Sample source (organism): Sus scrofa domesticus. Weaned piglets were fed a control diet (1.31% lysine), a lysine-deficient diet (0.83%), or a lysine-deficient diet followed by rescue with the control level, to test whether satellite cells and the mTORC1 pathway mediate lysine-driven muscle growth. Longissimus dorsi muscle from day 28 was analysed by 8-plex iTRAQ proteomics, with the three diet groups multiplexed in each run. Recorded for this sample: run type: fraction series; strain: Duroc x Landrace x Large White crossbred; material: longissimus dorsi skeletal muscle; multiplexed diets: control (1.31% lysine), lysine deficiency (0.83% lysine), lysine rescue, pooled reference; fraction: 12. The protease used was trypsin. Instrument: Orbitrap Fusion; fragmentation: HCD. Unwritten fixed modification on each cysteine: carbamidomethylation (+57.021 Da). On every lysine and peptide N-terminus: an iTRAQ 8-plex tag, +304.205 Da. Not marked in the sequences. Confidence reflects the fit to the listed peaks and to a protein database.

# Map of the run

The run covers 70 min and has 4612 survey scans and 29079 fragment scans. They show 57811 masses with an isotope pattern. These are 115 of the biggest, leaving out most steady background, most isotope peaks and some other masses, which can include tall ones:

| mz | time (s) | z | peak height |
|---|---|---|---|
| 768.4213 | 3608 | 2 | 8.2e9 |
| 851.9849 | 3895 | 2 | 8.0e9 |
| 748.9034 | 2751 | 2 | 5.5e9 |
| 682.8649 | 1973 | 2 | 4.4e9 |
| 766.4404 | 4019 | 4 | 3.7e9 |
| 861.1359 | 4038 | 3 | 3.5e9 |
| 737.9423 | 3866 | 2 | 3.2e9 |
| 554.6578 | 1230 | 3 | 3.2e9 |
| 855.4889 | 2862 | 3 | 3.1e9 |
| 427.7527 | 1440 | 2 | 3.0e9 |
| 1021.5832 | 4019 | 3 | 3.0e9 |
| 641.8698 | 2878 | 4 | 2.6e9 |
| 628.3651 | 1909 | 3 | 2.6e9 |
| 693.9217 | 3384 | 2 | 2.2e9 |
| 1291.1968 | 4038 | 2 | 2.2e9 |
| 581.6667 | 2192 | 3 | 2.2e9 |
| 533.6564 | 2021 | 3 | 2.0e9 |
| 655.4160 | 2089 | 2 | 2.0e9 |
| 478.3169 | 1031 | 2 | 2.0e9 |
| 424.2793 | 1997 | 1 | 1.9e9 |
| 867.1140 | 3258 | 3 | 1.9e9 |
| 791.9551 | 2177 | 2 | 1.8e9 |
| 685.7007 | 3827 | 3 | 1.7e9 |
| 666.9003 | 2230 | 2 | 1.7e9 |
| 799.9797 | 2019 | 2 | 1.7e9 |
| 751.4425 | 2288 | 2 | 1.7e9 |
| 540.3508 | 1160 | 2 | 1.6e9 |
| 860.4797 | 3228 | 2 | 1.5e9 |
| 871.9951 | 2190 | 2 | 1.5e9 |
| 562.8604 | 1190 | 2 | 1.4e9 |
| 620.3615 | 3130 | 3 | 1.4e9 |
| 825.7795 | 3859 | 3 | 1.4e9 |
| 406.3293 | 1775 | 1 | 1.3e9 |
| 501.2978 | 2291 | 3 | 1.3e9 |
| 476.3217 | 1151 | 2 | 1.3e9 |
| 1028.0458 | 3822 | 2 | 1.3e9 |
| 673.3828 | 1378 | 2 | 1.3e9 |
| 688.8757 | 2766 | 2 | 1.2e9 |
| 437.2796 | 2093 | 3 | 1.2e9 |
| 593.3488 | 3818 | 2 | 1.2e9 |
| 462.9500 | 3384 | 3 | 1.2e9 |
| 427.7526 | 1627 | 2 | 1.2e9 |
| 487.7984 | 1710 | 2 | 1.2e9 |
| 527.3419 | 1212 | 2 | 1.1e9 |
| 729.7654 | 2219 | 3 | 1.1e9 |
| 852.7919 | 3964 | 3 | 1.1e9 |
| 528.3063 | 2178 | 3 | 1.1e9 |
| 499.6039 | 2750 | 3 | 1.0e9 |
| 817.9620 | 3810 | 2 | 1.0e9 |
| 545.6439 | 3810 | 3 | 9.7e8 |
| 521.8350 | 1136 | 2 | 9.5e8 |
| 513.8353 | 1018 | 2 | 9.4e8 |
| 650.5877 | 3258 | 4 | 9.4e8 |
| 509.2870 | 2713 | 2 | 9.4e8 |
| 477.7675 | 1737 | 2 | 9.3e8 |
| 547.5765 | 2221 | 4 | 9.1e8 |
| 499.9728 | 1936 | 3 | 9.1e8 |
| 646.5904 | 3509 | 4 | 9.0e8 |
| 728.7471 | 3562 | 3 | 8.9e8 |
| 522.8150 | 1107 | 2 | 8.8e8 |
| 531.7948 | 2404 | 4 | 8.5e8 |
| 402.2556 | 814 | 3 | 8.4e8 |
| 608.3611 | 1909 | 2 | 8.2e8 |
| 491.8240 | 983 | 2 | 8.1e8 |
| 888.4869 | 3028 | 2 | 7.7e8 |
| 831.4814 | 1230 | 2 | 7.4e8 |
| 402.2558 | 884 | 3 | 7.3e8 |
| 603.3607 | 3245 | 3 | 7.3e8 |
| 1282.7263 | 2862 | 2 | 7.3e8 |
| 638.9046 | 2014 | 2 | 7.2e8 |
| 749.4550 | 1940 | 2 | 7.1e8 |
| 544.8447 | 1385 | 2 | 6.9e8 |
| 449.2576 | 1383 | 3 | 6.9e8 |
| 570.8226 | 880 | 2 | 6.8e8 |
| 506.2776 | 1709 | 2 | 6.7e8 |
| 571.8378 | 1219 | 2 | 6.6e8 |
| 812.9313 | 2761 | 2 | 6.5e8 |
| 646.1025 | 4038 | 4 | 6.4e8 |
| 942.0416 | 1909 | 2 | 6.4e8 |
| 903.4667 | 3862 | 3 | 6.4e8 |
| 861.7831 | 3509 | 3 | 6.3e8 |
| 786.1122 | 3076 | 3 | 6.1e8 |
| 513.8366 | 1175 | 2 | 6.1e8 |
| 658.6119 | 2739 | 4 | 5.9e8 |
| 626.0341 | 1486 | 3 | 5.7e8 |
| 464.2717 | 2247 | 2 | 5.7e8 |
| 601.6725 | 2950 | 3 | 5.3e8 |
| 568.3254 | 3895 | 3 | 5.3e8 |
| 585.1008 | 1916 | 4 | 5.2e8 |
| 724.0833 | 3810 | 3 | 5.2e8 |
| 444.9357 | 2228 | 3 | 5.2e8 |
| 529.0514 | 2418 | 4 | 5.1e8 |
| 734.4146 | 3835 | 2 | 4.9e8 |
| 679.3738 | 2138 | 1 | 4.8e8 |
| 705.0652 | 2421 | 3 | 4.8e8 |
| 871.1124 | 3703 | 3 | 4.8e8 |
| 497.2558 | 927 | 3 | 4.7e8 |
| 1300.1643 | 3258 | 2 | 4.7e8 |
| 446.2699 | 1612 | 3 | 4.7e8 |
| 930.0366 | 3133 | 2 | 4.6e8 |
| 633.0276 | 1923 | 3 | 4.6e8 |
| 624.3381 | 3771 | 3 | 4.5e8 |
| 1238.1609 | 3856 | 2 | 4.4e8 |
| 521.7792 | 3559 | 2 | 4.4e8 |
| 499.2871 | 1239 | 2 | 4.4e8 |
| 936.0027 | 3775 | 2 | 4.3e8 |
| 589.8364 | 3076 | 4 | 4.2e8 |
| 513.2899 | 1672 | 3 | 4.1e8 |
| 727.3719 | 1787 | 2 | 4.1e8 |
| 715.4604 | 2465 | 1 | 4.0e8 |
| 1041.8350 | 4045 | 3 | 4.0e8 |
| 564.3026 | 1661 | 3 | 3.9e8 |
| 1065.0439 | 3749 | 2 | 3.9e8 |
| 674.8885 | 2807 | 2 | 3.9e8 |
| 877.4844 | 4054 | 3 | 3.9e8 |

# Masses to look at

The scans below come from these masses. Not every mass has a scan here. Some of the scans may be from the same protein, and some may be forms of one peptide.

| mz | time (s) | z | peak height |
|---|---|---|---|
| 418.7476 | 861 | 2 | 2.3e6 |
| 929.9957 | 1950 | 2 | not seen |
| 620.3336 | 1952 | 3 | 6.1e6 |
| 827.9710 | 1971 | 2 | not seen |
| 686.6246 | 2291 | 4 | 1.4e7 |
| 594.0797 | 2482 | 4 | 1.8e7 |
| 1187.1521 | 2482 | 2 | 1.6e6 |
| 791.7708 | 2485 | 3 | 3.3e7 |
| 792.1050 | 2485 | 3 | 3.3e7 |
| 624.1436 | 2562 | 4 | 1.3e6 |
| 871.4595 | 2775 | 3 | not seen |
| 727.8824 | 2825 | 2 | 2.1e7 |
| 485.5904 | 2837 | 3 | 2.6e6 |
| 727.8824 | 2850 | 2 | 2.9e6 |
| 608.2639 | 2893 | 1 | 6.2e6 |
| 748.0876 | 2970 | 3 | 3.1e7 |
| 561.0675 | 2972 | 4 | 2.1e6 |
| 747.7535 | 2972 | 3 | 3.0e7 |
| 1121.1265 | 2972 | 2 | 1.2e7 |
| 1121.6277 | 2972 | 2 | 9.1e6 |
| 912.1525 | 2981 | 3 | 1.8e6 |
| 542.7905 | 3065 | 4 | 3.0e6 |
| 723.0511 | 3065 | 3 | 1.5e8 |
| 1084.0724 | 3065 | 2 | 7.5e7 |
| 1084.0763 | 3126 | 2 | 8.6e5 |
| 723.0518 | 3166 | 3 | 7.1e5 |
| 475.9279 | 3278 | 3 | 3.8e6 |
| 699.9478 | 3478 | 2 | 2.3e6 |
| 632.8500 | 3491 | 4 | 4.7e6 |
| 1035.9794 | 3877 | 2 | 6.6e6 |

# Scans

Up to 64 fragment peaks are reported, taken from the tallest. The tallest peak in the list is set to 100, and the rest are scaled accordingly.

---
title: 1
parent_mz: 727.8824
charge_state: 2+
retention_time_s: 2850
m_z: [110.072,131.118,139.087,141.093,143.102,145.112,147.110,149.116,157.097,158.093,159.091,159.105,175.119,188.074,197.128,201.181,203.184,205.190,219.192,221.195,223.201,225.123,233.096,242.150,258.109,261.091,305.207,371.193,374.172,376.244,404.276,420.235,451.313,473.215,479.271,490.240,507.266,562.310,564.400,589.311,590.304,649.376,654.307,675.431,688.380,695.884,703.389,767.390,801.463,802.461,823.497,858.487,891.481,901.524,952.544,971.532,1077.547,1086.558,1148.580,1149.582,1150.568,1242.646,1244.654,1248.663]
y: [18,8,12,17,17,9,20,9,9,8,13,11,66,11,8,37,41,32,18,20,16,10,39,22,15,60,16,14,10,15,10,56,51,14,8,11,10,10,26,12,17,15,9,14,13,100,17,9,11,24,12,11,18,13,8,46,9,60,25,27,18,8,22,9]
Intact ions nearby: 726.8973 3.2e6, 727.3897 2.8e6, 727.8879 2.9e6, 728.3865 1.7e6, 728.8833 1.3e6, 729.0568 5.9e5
First choice: DSM(ox)IVVWER 99%
What each peak is:
m/z 158.093: y(1)-NH3
m/z 159.091: immonium W
m/z 175.119: y(1)
m/z 420.235: b(1)
m/z 473.215: y(3)-NH3
m/z 479.271: a(2)
m/z 490.240: y(3)
m/z 507.266: b(2)
m/z 589.311: y(4)
m/z 590.304: b(3)-CH4SO
m/z 654.307: b(3)
m/z 688.380: y(5)
m/z 695.884: p-CH4SO^2+
m/z 703.389: b(4)-CH4SO
m/z 767.390: b(4)
m/z 801.463: y(6)
m/z 802.461: b(5)-CH4SO
m/z 901.524: b(6)-CH4SO
m/z 971.532: y(8)-CH4SO

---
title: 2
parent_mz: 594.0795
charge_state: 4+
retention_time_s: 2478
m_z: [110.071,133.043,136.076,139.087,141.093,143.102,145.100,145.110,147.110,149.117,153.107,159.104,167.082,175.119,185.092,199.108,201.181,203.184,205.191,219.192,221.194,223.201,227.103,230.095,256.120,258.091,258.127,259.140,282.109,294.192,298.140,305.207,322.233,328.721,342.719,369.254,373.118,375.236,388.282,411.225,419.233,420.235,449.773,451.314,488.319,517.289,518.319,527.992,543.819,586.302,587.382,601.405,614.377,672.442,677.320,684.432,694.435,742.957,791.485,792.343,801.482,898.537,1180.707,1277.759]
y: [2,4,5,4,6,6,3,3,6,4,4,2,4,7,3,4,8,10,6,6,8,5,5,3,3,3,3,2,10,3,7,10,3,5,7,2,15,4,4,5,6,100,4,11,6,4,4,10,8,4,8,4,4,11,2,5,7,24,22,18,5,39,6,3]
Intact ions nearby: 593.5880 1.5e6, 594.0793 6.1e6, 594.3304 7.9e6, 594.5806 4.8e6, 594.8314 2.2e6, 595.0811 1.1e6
First choice: DPCDPPGKPEAIIVTR 99%
What each peak is:
m/z 133.043: immonium C(cam)
m/z 175.119: y(1)
m/z 199.108: internal-PE-CO
m/z 227.103: internal-PE
m/z 230.095: internal-PC-CO
m/z 258.091: internal-PC
m/z 259.140: y(2)-NH3
m/z 298.140: internal-PEA
m/z 373.118: internal-PCD
m/z 375.236: y(3)
m/z 411.225: internal-PEAI
m/z 420.235: b(1)
m/z 449.773: y(8)^2+
m/z 488.319: y(4)
m/z 517.289: b(2)
m/z 527.992: y(12)^3+
m/z 587.382: internal-PGK
m/z 601.405: y(5)
m/z 672.442: y(6)
m/z 677.320: b(3)
m/z 684.432: internal-PPGK
m/z 694.435: y(10)^2+
m/z 742.957: y(11)^2+
m/z 791.485: y(12)^2+
m/z 792.343: b(4)
m/z 801.482: y(7)
m/z 898.537: y(8)

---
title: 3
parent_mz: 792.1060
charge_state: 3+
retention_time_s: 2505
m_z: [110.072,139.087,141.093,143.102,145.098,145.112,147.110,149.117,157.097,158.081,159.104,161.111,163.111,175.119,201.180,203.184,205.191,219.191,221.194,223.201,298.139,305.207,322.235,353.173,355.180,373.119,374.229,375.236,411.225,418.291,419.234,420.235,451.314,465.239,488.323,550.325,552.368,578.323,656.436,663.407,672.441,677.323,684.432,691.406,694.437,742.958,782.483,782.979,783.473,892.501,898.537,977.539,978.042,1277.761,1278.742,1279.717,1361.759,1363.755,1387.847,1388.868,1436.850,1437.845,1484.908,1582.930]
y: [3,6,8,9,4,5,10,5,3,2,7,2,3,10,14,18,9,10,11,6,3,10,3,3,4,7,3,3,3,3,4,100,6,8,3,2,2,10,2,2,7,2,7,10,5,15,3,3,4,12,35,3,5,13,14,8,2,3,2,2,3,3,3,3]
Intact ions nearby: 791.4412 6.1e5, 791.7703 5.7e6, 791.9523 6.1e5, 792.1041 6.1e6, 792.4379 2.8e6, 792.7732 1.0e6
First choice: DPCDPPGKPEAIIVTR with an M+1 precursor 99%
What each peak is:
m/z 175.119: y(1)
m/z 298.139: internal-PEA
m/z 373.119: internal-PCD
m/z 375.236: y(3)
m/z 411.225: internal-PEAI
m/z 420.235: b(1)
m/z 488.323: y(4)
m/z 672.441: y(6)
m/z 677.323: b(3)
m/z 684.432: internal-PPGK
m/z 694.437: y(10)^2+
m/z 742.958: y(11)^2+
m/z 782.483: y(12)-H2O^2+
m/z 782.979: y(12)-NH3^2+
m/z 783.473: y(7)-H2O
m/z 898.537: y(8)
m/z 977.539: y(15)^2+
m/z 978.042: y(15)^2+ isotope
m/z 1387.847: y(10)
m/z 1484.908: y(11)

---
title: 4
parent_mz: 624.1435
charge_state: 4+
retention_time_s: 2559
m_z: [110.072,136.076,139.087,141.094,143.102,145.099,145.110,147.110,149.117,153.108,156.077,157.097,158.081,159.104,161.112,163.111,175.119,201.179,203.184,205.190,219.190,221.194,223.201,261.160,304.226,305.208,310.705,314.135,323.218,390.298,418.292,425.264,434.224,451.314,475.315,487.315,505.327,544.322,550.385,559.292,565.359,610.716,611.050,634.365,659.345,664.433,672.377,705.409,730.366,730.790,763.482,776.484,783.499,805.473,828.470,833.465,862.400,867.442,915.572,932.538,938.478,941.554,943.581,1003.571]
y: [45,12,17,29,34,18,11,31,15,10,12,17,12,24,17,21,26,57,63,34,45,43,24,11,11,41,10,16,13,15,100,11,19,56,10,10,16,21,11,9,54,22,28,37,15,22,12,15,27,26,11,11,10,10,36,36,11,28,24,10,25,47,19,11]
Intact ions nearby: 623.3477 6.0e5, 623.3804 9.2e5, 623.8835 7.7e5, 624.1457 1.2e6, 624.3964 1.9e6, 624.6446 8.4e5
First choice: LFVPIKGRPTPEVK 90%
What each peak is:
m/z 390.298: a(1)
m/z 418.292: b(1)
m/z 451.314: y(1)
m/z 550.385: y(2)
m/z 565.359: b(2)
m/z 610.716: y(11)^3+
m/z 611.050: y(11)^3+ isotope
m/z 664.433: b(3)
m/z 776.484: y(4)
m/z 915.572: y(11)^2+

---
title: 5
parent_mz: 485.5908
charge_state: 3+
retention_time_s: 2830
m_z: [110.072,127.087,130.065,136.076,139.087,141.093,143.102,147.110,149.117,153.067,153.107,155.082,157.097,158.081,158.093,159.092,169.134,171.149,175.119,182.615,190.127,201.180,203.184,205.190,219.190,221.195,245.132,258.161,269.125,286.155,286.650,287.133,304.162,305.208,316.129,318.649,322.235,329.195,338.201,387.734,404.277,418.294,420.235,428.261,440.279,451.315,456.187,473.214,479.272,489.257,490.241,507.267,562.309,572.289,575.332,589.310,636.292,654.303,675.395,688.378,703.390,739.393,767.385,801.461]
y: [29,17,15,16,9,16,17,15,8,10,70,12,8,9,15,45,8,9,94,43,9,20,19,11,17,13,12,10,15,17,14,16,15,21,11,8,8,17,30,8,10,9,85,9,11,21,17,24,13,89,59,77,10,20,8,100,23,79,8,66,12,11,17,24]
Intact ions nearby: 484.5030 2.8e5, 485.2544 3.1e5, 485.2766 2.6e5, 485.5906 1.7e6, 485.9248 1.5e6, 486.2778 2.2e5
Same neutral mass as scan 1, at another charge and at about the same time. The peaks in common include scan 1's b(2), b(3), b(4), y(1), y(3), y(4), y(5) and y(6).
First choice: DSM(ox)IVVWER 99%
What each peak is:
m/z 158.093: y(1)-NH3
m/z 159.092: immonium W
m/z 175.119: y(1)
m/z 286.155: y(2)-H2O
m/z 286.650: y(4)-NH3^2+
m/z 287.133: y(2)-NH3
m/z 304.162: y(2)
m/z 316.129: internal-WE
m/z 420.235: b(1)
m/z 473.214: y(3)-NH3
m/z 479.272: a(2)
m/z 489.257: b(2)-H2O
m/z 490.241: y(3)
m/z 507.267: b(2)
m/z 572.289: y(4)-NH3
m/z 589.310: y(4)
m/z 636.292: b(3)-H2O
m/z 654.303: b(3)
m/z 688.378: y(5)
m/z 703.390: b(4)-CH4SO
m/z 739.393: a(4)
m/z 767.385: b(4)
m/z 801.461: y(6)

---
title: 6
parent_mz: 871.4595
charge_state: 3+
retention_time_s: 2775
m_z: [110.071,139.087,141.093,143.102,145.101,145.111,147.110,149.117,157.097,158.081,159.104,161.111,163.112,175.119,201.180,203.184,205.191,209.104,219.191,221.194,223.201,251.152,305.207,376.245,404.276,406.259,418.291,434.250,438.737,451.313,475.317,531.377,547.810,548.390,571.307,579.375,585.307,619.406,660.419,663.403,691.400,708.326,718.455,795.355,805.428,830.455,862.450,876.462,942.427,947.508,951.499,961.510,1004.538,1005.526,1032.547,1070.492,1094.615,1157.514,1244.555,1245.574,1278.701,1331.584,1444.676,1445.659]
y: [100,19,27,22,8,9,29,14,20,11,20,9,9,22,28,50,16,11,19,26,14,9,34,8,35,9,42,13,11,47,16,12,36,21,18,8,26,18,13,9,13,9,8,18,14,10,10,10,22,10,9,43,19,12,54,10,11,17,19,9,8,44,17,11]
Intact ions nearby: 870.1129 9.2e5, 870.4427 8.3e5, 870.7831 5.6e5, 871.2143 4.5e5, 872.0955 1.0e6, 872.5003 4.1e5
First choice: VSAENAAGLSEPSPPSAYQK with an M+1 precursor 98%
What each peak is:
m/z 404.276: b(1)
m/z 451.313: y(1)
m/z 547.810: y(7)^2+
m/z 579.375: y(2)
m/z 691.400: b(4)
m/z 805.428: b(5)
m/z 876.462: b(6)
m/z 947.508: b(7)
m/z 1004.538: b(8)
m/z 1094.615: y(7)
m/z 1278.701: y(9)

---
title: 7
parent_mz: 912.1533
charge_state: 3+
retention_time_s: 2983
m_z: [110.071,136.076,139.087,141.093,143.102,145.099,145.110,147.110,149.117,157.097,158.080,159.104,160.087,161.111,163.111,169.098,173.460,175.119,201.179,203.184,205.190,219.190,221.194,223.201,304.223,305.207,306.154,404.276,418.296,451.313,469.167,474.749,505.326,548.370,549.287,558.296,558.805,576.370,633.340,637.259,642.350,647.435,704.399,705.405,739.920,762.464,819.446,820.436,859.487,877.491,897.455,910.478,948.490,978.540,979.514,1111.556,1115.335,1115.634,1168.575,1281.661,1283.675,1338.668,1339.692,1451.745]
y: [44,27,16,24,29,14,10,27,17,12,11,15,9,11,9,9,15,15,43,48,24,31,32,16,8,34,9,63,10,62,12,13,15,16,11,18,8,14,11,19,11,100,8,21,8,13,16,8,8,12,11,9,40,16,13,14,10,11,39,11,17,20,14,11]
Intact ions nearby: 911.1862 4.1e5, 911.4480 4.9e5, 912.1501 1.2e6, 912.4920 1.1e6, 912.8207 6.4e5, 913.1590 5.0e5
First choice: VTAENEYGIGLPAHTDDPVK 99%
What each peak is:
m/z 110.071: immonium H
m/z 136.076: immonium Y
m/z 169.098: internal-PA
m/z 306.154: internal-PAH
m/z 404.276: b(1)
m/z 451.313: y(1)
m/z 469.167: internal-HTDD
m/z 505.326: b(2)
m/z 548.370: a(3)
m/z 549.287: y(7)-H2O^2+
m/z 558.296: y(7)^2+
m/z 576.370: b(3)
m/z 633.340: y(9)-H2O^2+
m/z 637.259: internal-PAHTDD
m/z 642.350: y(9)^2+
m/z 647.435: y(3)
m/z 705.405: b(4)
m/z 762.464: y(4)
m/z 819.446: b(5)
m/z 859.487: y(5)-H2O
m/z 877.491: y(5)
m/z 948.490: b(6)
m/z 978.540: y(6)
m/z 1111.556: b(7)
m/z 1168.575: b(8)
m/z 1281.661: b(9)
m/z 1283.675: y(9)
m/z 1338.668: b(10)
m/z 1451.745: b(11)

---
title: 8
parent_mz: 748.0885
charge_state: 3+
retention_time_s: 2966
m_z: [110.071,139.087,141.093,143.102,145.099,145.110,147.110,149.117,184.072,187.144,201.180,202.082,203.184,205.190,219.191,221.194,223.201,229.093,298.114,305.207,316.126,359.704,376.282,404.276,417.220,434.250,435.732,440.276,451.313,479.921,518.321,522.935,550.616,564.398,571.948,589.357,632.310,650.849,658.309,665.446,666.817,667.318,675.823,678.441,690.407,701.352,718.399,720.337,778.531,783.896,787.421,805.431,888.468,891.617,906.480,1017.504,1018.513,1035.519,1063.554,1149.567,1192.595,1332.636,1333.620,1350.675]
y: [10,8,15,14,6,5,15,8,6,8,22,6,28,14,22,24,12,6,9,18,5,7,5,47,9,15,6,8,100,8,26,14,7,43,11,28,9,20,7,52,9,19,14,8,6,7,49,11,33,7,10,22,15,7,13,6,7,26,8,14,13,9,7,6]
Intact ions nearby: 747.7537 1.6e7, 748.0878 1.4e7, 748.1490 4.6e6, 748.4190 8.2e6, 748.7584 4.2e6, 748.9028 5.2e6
First choice: VNAESTENNSLLTIK with an M+1 precursor 99%
What each peak is:
m/z 184.072: internal-NS-H2O
m/z 202.082: internal-NS
m/z 229.093: internal-NN
m/z 298.114: internal-NNS-H2O
m/z 316.126: internal-NNS
m/z 376.282: a(1)
m/z 404.276: b(1)
m/z 451.313: y(1)
m/z 518.321: b(2)
m/z 564.398: y(2)
m/z 589.357: b(3)
m/z 665.446: y(3)
m/z 690.407: a(4)
m/z 718.399: b(4)
m/z 778.531: y(4)
m/z 787.421: b(5)-H2O
m/z 805.431: b(5)
m/z 888.468: b(6)-H2O
m/z 891.617: y(5)
m/z 906.480: b(6)
m/z 1017.504: b(7)-H2O
m/z 1018.513: b(7)-H2O isotope
m/z 1035.519: b(7)
m/z 1149.567: b(8)
m/z 1332.636: b(10)-H2O
m/z 1333.620: b(10)-NH3

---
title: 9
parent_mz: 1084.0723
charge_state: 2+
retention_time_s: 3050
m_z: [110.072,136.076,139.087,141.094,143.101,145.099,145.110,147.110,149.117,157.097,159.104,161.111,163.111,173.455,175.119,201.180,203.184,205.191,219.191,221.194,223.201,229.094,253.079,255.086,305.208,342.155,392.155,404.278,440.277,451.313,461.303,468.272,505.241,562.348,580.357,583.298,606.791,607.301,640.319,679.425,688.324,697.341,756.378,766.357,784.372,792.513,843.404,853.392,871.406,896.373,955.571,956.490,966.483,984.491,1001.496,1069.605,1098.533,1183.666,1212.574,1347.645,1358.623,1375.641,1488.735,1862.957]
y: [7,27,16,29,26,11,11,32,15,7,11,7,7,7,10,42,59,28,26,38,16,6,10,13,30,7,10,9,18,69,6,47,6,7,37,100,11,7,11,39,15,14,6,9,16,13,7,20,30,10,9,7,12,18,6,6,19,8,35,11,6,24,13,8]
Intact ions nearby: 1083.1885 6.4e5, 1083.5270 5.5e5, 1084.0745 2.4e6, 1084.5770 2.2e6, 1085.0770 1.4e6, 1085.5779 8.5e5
First choice: YDGGSSINNYIVEK 99%
What each peak is:
m/z 136.076: immonium Y
m/z 229.094: internal-NN
m/z 392.155: internal-NNY
m/z 440.277: a(1)
m/z 451.313: y(1)
m/z 468.272: b(1)
m/z 505.241: internal-INNY
m/z 562.348: y(2)-H2O
m/z 580.357: y(2)
m/z 583.298: b(2)
m/z 640.319: b(3)
m/z 679.425: y(3)
m/z 697.341: b(4)
m/z 756.378: a(5)
m/z 766.357: b(5)-H2O
m/z 784.372: b(5)
m/z 792.513: y(4)
m/z 853.392: b(6)-H2O
m/z 871.406: b(6)
m/z 955.571: y(5)
m/z 956.490: a(7)
m/z 966.483: b(7)-H2O
m/z 984.491: b(7)
m/z 1069.605: y(6)
m/z 1098.533: b(8)
m/z 1183.666: y(7)
m/z 1212.574: b(9)
m/z 1347.645: a(10)
m/z 1358.623: b(10)-NH3
m/z 1375.641: b(10)
m/z 1488.735: b(11)

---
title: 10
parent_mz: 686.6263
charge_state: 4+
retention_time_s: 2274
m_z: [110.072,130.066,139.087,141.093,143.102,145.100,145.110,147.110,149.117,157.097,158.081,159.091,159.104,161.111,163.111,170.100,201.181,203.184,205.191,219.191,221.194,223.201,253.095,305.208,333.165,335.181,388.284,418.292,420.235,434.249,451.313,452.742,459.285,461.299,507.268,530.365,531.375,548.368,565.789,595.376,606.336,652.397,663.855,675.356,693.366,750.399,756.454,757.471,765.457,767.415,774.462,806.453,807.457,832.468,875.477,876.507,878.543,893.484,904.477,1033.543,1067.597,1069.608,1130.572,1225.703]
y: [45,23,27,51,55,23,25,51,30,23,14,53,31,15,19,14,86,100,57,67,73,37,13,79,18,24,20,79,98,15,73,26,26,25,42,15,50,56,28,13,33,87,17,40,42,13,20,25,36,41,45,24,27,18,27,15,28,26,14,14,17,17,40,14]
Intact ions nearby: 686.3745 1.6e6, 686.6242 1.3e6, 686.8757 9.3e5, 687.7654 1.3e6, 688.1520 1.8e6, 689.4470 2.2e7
First choice: N(deam)SVSLSWTKPEHDGGSK with an M+1 precursor 90%
What each peak is:
m/z 110.072: immonium H
m/z 159.091: immonium W
m/z 420.235: b(1)
m/z 451.313: y(1)
m/z 452.742: y(6)^2+
m/z 507.268: b(2)
m/z 565.789: y(8)^2+
m/z 595.376: y(3)
m/z 606.336: b(3)
m/z 652.397: y(4)
m/z 675.356: b(4)-H2O
m/z 693.366: b(4)
m/z 750.399: y(5)-NH3
m/z 767.415: y(5)
m/z 806.453: b(5)
m/z 807.457: b(5) isotope
m/z 832.468: y(10)^2+
m/z 875.477: b(6)-H2O
m/z 893.484: b(6)
m/z 904.477: y(6)
m/z 1130.572: y(8)

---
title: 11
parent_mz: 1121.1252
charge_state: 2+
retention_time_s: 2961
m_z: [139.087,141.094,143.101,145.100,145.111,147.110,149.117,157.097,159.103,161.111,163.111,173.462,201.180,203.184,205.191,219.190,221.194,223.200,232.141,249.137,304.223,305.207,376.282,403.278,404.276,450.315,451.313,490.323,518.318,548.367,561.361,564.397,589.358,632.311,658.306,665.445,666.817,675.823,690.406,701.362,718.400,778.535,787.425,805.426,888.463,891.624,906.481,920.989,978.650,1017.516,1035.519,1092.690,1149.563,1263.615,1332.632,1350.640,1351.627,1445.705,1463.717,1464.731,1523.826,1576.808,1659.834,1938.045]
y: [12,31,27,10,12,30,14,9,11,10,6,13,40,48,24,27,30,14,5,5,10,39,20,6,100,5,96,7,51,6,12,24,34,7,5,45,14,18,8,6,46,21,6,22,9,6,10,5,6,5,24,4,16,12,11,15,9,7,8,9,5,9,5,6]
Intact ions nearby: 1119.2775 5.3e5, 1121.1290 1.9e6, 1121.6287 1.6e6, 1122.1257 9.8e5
First choice: VNAESTENNSLLTIK 99%
What each peak is:
m/z 376.282: a(1)
m/z 404.276: b(1)
m/z 451.313: y(1)
m/z 490.323: a(2)
m/z 518.318: b(2)
m/z 561.361: a(3)
m/z 564.397: y(2)
m/z 589.358: b(3)
m/z 665.445: y(3)
m/z 690.406: a(4)
m/z 701.362: b(4)-NH3
m/z 718.400: b(4)
m/z 778.535: y(4)
m/z 787.425: b(5)-H2O
m/z 805.426: b(5)
m/z 888.463: b(6)-H2O
m/z 891.624: y(5)
m/z 906.481: b(6)
m/z 978.650: y(6)
m/z 1017.516: b(7)-H2O
m/z 1035.519: b(7)
m/z 1092.690: y(7)
m/z 1149.563: b(8)
m/z 1263.615: b(9)
m/z 1332.632: b(10)-H2O
m/z 1350.640: b(10)
m/z 1445.705: b(11)-H2O
m/z 1463.717: b(11)
m/z 1464.731: b(11) isotope
m/z 1523.826: y(11)
m/z 1576.808: b(12)
m/z 1659.834: b(13)-H2O

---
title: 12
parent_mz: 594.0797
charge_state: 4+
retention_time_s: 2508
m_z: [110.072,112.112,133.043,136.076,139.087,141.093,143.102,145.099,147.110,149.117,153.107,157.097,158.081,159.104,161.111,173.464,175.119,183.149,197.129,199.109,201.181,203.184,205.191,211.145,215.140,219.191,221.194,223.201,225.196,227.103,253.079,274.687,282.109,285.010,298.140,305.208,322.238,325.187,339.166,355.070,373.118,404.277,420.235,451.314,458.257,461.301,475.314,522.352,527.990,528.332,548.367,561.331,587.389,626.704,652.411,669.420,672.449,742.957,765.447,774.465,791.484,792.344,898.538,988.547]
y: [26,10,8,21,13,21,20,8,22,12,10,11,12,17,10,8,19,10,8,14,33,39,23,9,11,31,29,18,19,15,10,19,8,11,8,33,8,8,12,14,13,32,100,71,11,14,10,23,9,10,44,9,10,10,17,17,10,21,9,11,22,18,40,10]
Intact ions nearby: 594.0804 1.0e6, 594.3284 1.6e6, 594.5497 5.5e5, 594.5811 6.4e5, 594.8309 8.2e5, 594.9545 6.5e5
The same precursor as scan 2 and at about the same time. Recurring here: scan 2's b(1), b(4), y(1), y(6), y(8), y(11)^2+, y(12)^2+ and y(12)^3+.
First choice: DPCDPPGKPEAIIVTR 90%
What each peak is:
m/z 133.043: immonium C(cam)
m/z 175.119: y(1)
m/z 298.140: internal-PEA
m/z 373.118: internal-PCD
m/z 420.235: b(1)
m/z 527.990: y(12)^3+
m/z 672.449: y(6)
m/z 742.957: y(11)^2+
m/z 791.484: y(12)^2+
m/z 792.344: b(4)
m/z 898.538: y(8)

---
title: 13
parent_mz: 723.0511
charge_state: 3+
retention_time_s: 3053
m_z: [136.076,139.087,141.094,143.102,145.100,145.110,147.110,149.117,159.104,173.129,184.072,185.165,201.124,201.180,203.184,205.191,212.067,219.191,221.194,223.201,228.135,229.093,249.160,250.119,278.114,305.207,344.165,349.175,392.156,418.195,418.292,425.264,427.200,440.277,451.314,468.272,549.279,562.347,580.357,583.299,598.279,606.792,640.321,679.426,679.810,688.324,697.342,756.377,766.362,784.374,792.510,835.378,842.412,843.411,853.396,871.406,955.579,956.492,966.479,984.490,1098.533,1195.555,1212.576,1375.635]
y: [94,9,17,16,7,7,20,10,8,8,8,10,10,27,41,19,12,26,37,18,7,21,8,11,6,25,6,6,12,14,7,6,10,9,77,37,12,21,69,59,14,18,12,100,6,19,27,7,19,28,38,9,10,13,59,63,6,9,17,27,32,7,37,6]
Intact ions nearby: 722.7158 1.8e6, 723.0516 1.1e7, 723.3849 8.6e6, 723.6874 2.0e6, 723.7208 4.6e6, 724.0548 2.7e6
The same neutral mass as scan 9, in a different charge state and at about the same time. Recurring here: scan 9's b(8), b(9), b(10), y(1), y(2), y(3), y(4) and y(5).
First choice: YDGGSSINNYIVEK 99%
What each peak is:
m/z 136.076: immonium Y
m/z 173.129: internal-SI-CO
m/z 201.124: internal-SI
m/z 228.135: internal-IN
m/z 229.093: internal-NN
m/z 250.119: internal-NY-CO
m/z 278.114: internal-NY
m/z 392.156: internal-NNY
m/z 440.277: a(1)
m/z 451.314: y(1)
m/z 468.272: b(1)
m/z 562.347: y(2)-H2O
m/z 580.357: y(2)
m/z 583.299: b(2)
m/z 640.321: b(3)
m/z 679.426: y(3)
m/z 697.342: b(4)
m/z 756.377: a(5)
m/z 766.362: b(5)-H2O
m/z 784.374: b(5)
m/z 792.510: y(4)
m/z 843.411: a(6)
m/z 853.396: b(6)-H2O
m/z 871.406: b(6)
m/z 955.579: y(5)
m/z 956.492: a(7)
m/z 966.479: b(7)-H2O
m/z 984.490: b(7)
m/z 1098.533: b(8)
m/z 1195.555: b(9)-NH3
m/z 1212.576: b(9)
m/z 1375.635: b(10)

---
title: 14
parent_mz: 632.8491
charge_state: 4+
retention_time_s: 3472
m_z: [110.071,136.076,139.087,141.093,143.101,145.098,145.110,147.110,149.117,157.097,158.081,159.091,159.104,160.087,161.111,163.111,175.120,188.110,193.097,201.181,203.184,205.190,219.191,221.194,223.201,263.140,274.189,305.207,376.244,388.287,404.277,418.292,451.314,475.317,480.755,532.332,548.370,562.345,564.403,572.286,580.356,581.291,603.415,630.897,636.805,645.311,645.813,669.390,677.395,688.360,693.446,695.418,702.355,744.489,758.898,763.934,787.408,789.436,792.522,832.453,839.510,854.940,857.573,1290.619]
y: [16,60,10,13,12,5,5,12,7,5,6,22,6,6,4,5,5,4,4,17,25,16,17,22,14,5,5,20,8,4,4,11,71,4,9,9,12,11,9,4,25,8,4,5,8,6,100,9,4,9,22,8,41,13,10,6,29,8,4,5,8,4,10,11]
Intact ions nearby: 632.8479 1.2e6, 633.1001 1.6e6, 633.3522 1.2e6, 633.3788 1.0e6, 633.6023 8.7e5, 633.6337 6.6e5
First choice: ERPASDGGSEILGYVLEK 99%
What each peak is:
m/z 136.076: immonium Y
m/z 263.140: internal-YV
m/z 451.314: y(1)
m/z 480.755: b(6)^2+
m/z 562.345: y(2)-H2O
m/z 572.286: b(9)-H2O^2+
m/z 580.356: y(2)
m/z 581.291: b(9)^2+
m/z 636.805: b(10)-H2O^2+
m/z 645.813: b(10)^2+
m/z 669.390: b(3)-H2O
m/z 693.446: y(3)
m/z 702.355: b(11)^2+
m/z 758.898: b(12)^2+
m/z 787.408: b(13)^2+
m/z 1290.619: b(10)

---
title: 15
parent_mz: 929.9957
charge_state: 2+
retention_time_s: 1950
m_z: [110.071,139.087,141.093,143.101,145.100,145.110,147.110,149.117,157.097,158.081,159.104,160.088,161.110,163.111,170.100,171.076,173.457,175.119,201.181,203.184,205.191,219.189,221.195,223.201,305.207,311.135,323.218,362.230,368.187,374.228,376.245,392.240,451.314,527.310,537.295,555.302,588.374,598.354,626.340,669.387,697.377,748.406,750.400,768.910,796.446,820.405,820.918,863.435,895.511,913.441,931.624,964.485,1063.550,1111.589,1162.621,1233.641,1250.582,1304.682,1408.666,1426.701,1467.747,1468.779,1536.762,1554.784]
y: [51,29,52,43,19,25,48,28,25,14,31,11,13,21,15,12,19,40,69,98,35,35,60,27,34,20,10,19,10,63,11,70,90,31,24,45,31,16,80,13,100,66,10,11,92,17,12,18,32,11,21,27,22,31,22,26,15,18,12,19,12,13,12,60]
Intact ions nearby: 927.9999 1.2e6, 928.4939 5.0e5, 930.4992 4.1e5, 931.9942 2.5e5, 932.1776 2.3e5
First choice: SYAAVVTN(deam)CHK 99%
What each peak is:
m/z 110.071: immonium H
m/z 392.240: b(1)
m/z 451.314: y(1)
m/z 527.310: a(2)
m/z 537.295: b(2)-H2O
m/z 555.302: b(2)
m/z 588.374: y(2)
m/z 598.354: a(3)
m/z 626.340: b(3)
m/z 669.387: a(4)
m/z 697.377: b(4)
m/z 748.406: y(3)
m/z 796.446: b(5)
m/z 863.435: y(4)
m/z 895.511: b(6)
m/z 964.485: y(5)
m/z 1063.550: y(6)
m/z 1111.589: b(8)
m/z 1162.621: y(7)
m/z 1233.641: y(8)
m/z 1304.682: y(9)
m/z 1408.666: b(10)
m/z 1467.747: y(10)

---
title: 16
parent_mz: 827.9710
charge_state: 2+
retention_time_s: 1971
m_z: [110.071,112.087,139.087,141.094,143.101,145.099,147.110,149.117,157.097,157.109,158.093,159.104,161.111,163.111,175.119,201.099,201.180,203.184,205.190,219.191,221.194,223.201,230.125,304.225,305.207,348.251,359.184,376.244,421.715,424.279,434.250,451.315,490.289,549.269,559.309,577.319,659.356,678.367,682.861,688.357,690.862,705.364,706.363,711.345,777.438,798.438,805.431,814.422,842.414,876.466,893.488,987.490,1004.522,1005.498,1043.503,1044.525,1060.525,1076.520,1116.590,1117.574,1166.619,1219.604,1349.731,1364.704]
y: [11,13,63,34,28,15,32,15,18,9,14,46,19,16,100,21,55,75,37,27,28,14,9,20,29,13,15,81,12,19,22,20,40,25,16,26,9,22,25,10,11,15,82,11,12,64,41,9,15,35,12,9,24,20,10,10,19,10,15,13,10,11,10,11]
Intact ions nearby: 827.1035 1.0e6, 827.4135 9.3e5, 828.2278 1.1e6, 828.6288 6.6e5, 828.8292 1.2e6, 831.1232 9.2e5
First choice: EDVGHYVVK with an M+1 precursor 70%; or anything else 30%
What each peak is:
m/z 110.071: immonium H
m/z 305.207: intact tag
m/z 421.715: b(5)^2+
m/z 434.250: b(1)
m/z 451.315: y(1)
m/z 549.269: b(2)
m/z 705.364: b(4)
m/z 706.363: b(4) isotope
m/z 814.422: a(5)
m/z 842.414: b(5)

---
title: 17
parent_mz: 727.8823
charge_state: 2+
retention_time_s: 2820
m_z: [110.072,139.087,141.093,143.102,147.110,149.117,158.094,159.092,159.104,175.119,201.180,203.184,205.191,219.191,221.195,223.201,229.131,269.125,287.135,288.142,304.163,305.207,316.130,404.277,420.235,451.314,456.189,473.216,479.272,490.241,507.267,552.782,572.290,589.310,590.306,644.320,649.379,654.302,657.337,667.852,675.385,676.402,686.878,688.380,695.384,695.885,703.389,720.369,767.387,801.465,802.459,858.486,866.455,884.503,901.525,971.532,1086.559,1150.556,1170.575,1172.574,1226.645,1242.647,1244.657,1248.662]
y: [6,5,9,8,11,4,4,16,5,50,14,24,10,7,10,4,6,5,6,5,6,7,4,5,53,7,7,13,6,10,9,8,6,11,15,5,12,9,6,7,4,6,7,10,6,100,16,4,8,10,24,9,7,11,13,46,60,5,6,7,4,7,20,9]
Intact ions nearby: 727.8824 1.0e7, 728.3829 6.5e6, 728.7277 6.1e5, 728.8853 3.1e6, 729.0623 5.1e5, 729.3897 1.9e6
Same precursor as scan 1. The peaks in common include scan 1's b(2), b(3), b(4), y(1), y(3), y(4), y(5) and y(6).
First choice: DSM(ox)IVVWER 99%
What each peak is:
m/z 158.094: y(1)-NH3
m/z 159.092: immonium W
m/z 175.119: y(1)
m/z 287.135: y(2)-NH3
m/z 304.163: y(2)
m/z 420.235: b(1)
m/z 473.216: y(3)-NH3
m/z 479.272: a(2)
m/z 490.241: y(3)
m/z 507.267: b(2)
m/z 572.290: y(4)-NH3
m/z 589.310: y(4)
m/z 590.306: b(3)-CH4SO
m/z 654.302: b(3)
m/z 688.380: y(5)
m/z 695.885: p-CH4SO^2+
m/z 703.389: b(4)-CH4SO
m/z 767.387: b(4)
m/z 801.465: y(6)
m/z 802.459: b(5)-CH4SO
m/z 866.455: b(5)
m/z 884.503: y(7)-CH4SO
m/z 901.525: b(6)-CH4SO
m/z 971.532: y(8)-CH4SO

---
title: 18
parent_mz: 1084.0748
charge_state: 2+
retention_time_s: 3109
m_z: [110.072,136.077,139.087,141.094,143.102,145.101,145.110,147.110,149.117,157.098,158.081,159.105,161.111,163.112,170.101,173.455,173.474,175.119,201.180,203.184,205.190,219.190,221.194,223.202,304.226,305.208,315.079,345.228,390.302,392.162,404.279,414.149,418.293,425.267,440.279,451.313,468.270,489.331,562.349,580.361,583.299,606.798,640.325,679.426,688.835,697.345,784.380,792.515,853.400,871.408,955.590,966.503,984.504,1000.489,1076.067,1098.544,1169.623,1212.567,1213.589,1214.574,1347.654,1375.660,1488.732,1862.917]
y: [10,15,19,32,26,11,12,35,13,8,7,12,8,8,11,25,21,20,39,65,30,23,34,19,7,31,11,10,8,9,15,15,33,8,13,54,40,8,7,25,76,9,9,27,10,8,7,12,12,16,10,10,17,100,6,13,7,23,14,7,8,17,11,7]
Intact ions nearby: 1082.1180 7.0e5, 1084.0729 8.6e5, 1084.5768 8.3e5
Same neutral mass as scan 13, at another charge. The peaks in common include that scan's b(8), b(9), b(10), y(1), y(2), y(3), y(4) and y(5).
First choice: YDGGSSINNYIVEK 99%
What each peak is:
m/z 136.077: immonium Y
m/z 440.279: a(1)
m/z 451.313: y(1)
m/z 468.270: b(1)
m/z 562.349: y(2)-H2O
m/z 580.361: y(2)
m/z 583.299: b(2)
m/z 640.325: b(3)
m/z 679.426: y(3)
m/z 697.345: b(4)
m/z 784.380: b(5)
m/z 792.515: y(4)
m/z 853.400: b(6)-H2O
m/z 871.408: b(6)
m/z 955.590: y(5)
m/z 984.504: b(7)
m/z 1098.544: b(8)
m/z 1212.567: b(9)
m/z 1347.654: a(10)
m/z 1375.660: b(10)
m/z 1488.732: b(11)

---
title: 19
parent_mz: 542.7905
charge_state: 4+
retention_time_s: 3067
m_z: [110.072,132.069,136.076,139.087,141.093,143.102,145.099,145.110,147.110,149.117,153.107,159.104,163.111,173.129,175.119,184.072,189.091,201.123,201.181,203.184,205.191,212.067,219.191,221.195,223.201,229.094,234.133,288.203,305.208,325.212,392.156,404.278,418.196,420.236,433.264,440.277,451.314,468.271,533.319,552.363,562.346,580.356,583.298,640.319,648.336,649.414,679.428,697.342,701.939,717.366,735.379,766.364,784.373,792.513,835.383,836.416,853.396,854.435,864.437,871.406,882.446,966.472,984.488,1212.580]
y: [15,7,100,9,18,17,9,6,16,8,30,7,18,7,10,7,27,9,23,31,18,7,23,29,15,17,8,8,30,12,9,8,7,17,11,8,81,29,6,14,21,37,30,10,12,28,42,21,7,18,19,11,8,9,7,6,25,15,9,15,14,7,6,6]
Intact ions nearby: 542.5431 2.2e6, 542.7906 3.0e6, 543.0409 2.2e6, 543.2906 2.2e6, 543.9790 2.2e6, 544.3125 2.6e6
First choice: YDGGSSINNYIVEK with an M+1 precursor 95%
What each peak is:
m/z 136.076: immonium Y
m/z 173.129: internal-SI-CO
m/z 201.123: internal-SI
m/z 229.094: internal-NN
m/z 392.156: internal-NNY
m/z 440.277: a(1)
m/z 451.314: y(1)
m/z 468.271: b(1)
m/z 562.346: y(2)-H2O
m/z 580.356: y(2)
m/z 583.298: b(2)
m/z 640.319: b(3)
m/z 679.428: y(3)
m/z 697.342: b(4)
m/z 766.364: b(5)-H2O
m/z 784.373: b(5)
m/z 792.513: y(4)
m/z 853.396: b(6)-H2O
m/z 871.406: b(6)
m/z 966.472: b(7)-H2O
m/z 984.488: b(7)
m/z 1212.580: b(9)

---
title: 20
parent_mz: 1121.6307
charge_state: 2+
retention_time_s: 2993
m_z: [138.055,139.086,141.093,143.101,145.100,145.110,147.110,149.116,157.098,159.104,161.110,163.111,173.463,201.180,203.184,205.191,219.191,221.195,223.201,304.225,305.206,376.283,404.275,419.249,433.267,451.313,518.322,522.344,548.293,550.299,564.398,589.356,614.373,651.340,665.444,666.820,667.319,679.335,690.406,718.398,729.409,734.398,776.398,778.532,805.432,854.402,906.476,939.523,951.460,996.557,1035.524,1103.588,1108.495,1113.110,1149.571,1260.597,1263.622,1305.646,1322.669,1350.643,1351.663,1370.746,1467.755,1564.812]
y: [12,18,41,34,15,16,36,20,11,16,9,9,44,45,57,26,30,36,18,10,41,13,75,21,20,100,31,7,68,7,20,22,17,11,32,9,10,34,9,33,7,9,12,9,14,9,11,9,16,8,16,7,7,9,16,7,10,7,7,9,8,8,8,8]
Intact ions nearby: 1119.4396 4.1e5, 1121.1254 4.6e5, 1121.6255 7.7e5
First choice: VNAESTENNSLLTIK with an M+1 precursor 99%
What each peak is:
m/z 376.283: a(1)
m/z 404.275: b(1)
m/z 451.313: y(1)
m/z 518.322: b(2)
m/z 564.398: y(2)
m/z 589.356: b(3)
m/z 665.444: y(3)
m/z 690.406: a(4)
m/z 718.398: b(4)
m/z 778.532: y(4)
m/z 805.432: b(5)
m/z 906.476: b(6)
m/z 1035.524: b(7)
m/z 1149.571: b(8)
m/z 1263.622: b(9)
m/z 1350.643: b(10)

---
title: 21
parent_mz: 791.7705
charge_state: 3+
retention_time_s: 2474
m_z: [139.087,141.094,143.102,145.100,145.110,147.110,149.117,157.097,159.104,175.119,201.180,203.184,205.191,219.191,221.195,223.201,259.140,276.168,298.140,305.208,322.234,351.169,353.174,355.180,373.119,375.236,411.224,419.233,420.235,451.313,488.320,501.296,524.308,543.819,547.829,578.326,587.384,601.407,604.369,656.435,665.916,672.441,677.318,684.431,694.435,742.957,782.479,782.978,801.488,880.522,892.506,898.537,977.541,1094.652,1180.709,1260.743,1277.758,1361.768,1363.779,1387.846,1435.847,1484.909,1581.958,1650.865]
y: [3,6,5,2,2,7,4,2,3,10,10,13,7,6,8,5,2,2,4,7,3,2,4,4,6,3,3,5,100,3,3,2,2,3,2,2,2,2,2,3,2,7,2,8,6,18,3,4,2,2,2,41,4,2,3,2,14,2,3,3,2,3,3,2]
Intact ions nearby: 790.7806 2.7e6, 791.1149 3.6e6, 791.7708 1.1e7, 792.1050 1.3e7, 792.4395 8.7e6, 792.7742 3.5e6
Same neutral mass as scan 12, in a different charge state. The peaks in common include that scan's b(1), y(1), y(6), y(8) and y(11)^2+.
First choice: DPCDPPGKPEAIIVTR 99%
What each peak is:
m/z 175.119: y(1)
m/z 259.140: y(2)-NH3
m/z 276.168: y(2)
m/z 298.140: internal-PEA
m/z 373.119: internal-PCD
m/z 375.236: y(3)
m/z 411.224: internal-PEAI
m/z 420.235: b(1)
m/z 488.320: y(4)
m/z 524.308: internal-PEAII
m/z 587.384: internal-PGK
m/z 601.407: y(5)
m/z 665.916: y(9)^2+
m/z 672.441: y(6)
m/z 677.318: b(3)
m/z 684.431: internal-PPGK
m/z 694.435: y(10)^2+
m/z 742.957: y(11)^2+
m/z 782.479: y(12)-H2O^2+
m/z 782.978: y(12)-NH3^2+
m/z 801.488: y(7)
m/z 880.522: y(8)-H2O
m/z 898.537: y(8)
m/z 977.541: y(15)^2+
m/z 1387.846: y(10)
m/z 1484.909: y(11)
m/z 1581.958: y(12)

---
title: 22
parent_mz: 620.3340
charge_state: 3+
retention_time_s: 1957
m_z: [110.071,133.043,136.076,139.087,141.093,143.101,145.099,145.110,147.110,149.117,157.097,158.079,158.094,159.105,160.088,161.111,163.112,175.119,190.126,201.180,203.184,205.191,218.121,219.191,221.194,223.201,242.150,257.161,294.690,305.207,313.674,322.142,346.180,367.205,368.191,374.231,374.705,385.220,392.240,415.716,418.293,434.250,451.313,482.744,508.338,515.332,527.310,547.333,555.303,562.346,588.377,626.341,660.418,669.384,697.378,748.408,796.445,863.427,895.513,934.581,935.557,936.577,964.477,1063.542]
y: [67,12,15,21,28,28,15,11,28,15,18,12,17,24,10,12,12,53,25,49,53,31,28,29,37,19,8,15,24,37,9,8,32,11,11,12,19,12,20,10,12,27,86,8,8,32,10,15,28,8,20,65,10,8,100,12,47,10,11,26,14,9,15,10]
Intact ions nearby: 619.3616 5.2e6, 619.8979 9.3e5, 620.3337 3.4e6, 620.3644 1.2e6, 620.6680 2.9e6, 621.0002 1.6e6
The same neutral mass as scan 15, in a different charge state and at about the same time. Shared peaks include that scan's b(5), b(6), y(1), y(2), y(3), y(4), y(5) and y(6).
First choice: SYAAVVTN(deam)CHK 99%
What each peak is:
m/z 110.071: immonium H
m/z 133.043: immonium C(cam)
m/z 136.076: immonium Y
m/z 242.150: internal-AAV
m/z 294.690: y(2)^2+
m/z 374.705: y(3)^2+
m/z 392.240: b(1)
m/z 451.313: y(1)
m/z 482.744: y(5)^2+
m/z 527.310: a(2)
m/z 555.303: b(2)
m/z 588.377: y(2)
m/z 626.341: b(3)
m/z 669.384: a(4)
m/z 697.378: b(4)
m/z 748.408: y(3)
m/z 796.445: b(5)
m/z 863.427: y(4)
m/z 895.513: b(6)
m/z 964.477: y(5)
m/z 1063.542: y(6)

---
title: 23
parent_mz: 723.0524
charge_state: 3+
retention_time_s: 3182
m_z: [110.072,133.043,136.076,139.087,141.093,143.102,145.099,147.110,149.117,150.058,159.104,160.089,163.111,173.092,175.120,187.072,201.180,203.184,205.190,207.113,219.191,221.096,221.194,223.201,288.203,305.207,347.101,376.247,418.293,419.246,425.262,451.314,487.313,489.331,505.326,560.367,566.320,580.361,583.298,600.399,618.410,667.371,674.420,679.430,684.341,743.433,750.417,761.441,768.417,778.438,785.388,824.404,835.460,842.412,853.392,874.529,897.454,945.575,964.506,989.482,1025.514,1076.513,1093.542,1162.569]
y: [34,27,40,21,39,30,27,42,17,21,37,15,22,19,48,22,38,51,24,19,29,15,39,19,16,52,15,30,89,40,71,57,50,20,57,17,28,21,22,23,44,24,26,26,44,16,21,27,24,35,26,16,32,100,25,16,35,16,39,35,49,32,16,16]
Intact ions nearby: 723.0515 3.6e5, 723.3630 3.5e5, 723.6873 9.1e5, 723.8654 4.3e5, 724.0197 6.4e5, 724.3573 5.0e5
The same neutral mass as scan 18, at another charge. Recurring here: scan 18's b(2), y(1), y(2) and y(3).
First choice: YDGGSSINNYIVEK 90%
What each peak is:
m/z 136.076: immonium Y
m/z 451.314: y(1)
m/z 580.361: y(2)
m/z 583.298: b(2)
m/z 679.430: y(3)
m/z 853.392: b(6)-H2O

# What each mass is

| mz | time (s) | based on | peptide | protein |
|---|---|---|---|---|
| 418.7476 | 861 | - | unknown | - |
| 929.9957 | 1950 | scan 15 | SYAAVVTN(deam)CHK | Titin (A0A480SN35) |
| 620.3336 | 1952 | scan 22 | SYAAVVTN(deam)CHK | Titin (A0A480SN35) |
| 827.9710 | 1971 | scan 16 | EDVGHYVVK with an M+1 precursor (uncertain) | Titin (A0A480SN35), if the peptide is right |
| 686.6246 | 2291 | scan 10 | N(deam)SVSLSWTKPEHDGGSK with an M+1 precursor | Titin (A0A480SN35) |
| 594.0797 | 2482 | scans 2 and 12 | DPCDPPGKPEAIIVTR | Titin (A0A480SN35) |
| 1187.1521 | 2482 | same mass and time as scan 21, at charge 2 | DPCDPPGKPEAIIVTR | Titin (A0A480SN35) |
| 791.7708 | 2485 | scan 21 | DPCDPPGKPEAIIVTR | Titin (A0A480SN35) |
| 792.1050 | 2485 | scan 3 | DPCDPPGKPEAIIVTR with an M+1 precursor | Titin (A0A480SN35) |
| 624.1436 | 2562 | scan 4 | LFVPIKGRPTPEVK | Titin (A0A480SN35) |
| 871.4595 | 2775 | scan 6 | VSAENAAGLSEPSPPSAYQK with an M+1 precursor | Titin (A0A480SN35) |
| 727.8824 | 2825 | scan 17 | DSM(ox)IVVWER | Titin (A0A480SN35) |
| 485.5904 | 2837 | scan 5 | DSM(ox)IVVWER | Titin (A0A480SN35) |
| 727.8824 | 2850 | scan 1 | DSM(ox)IVVWER | Titin (A0A480SN35) |
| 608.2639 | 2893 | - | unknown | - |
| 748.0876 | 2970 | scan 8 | VNAESTENNSLLTIK with an M+1 precursor | Titin (A0A480SN35) |
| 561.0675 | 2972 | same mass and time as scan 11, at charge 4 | VNAESTENNSLLTIK | Titin (A0A480SN35) |
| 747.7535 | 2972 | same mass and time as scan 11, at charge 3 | VNAESTENNSLLTIK | Titin (A0A480SN35) |
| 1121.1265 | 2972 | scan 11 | VNAESTENNSLLTIK | Titin (A0A480SN35) |
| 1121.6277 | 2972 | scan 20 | VNAESTENNSLLTIK with an M+1 precursor | Titin (A0A480SN35) |
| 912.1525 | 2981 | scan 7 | VTAENEYGIGLPAHTDDPVK | Titin (A0A480SN35) |
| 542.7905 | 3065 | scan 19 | YDGGSSINNYIVEK with an M+1 precursor | Titin (A0A480SN35) |
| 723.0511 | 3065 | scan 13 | YDGGSSINNYIVEK | Titin (A0A480SN35) |
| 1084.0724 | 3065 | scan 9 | YDGGSSINNYIVEK | Titin (A0A480SN35) |
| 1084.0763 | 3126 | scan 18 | YDGGSSINNYIVEK | Titin (A0A480SN35) |
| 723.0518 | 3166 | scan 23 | YDGGSSINNYIVEK | Titin (A0A480SN35) |
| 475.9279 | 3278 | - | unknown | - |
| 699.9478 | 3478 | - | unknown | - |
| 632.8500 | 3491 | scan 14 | ERPASDGGSEILGYVLEK | Titin (A0A480SN35) |
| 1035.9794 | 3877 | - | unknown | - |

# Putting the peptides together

- Scans 1, 2, 3, 4, 5, 6, 7, 8, 9, 10, 11, 12, 13, 14, 15, 17, 18, 19, 20, 21, 22 and 23: 10 peptides of Titin (A0A480SN35). These scans cover residues 16969-16983, 17042-17055, 17212-17227, 17526-17550, 17586-17605, 17737-17750, 17854-17864, 17882-17901 and 17920-17936 of its 28113 residues. Scan 16 may belong here too.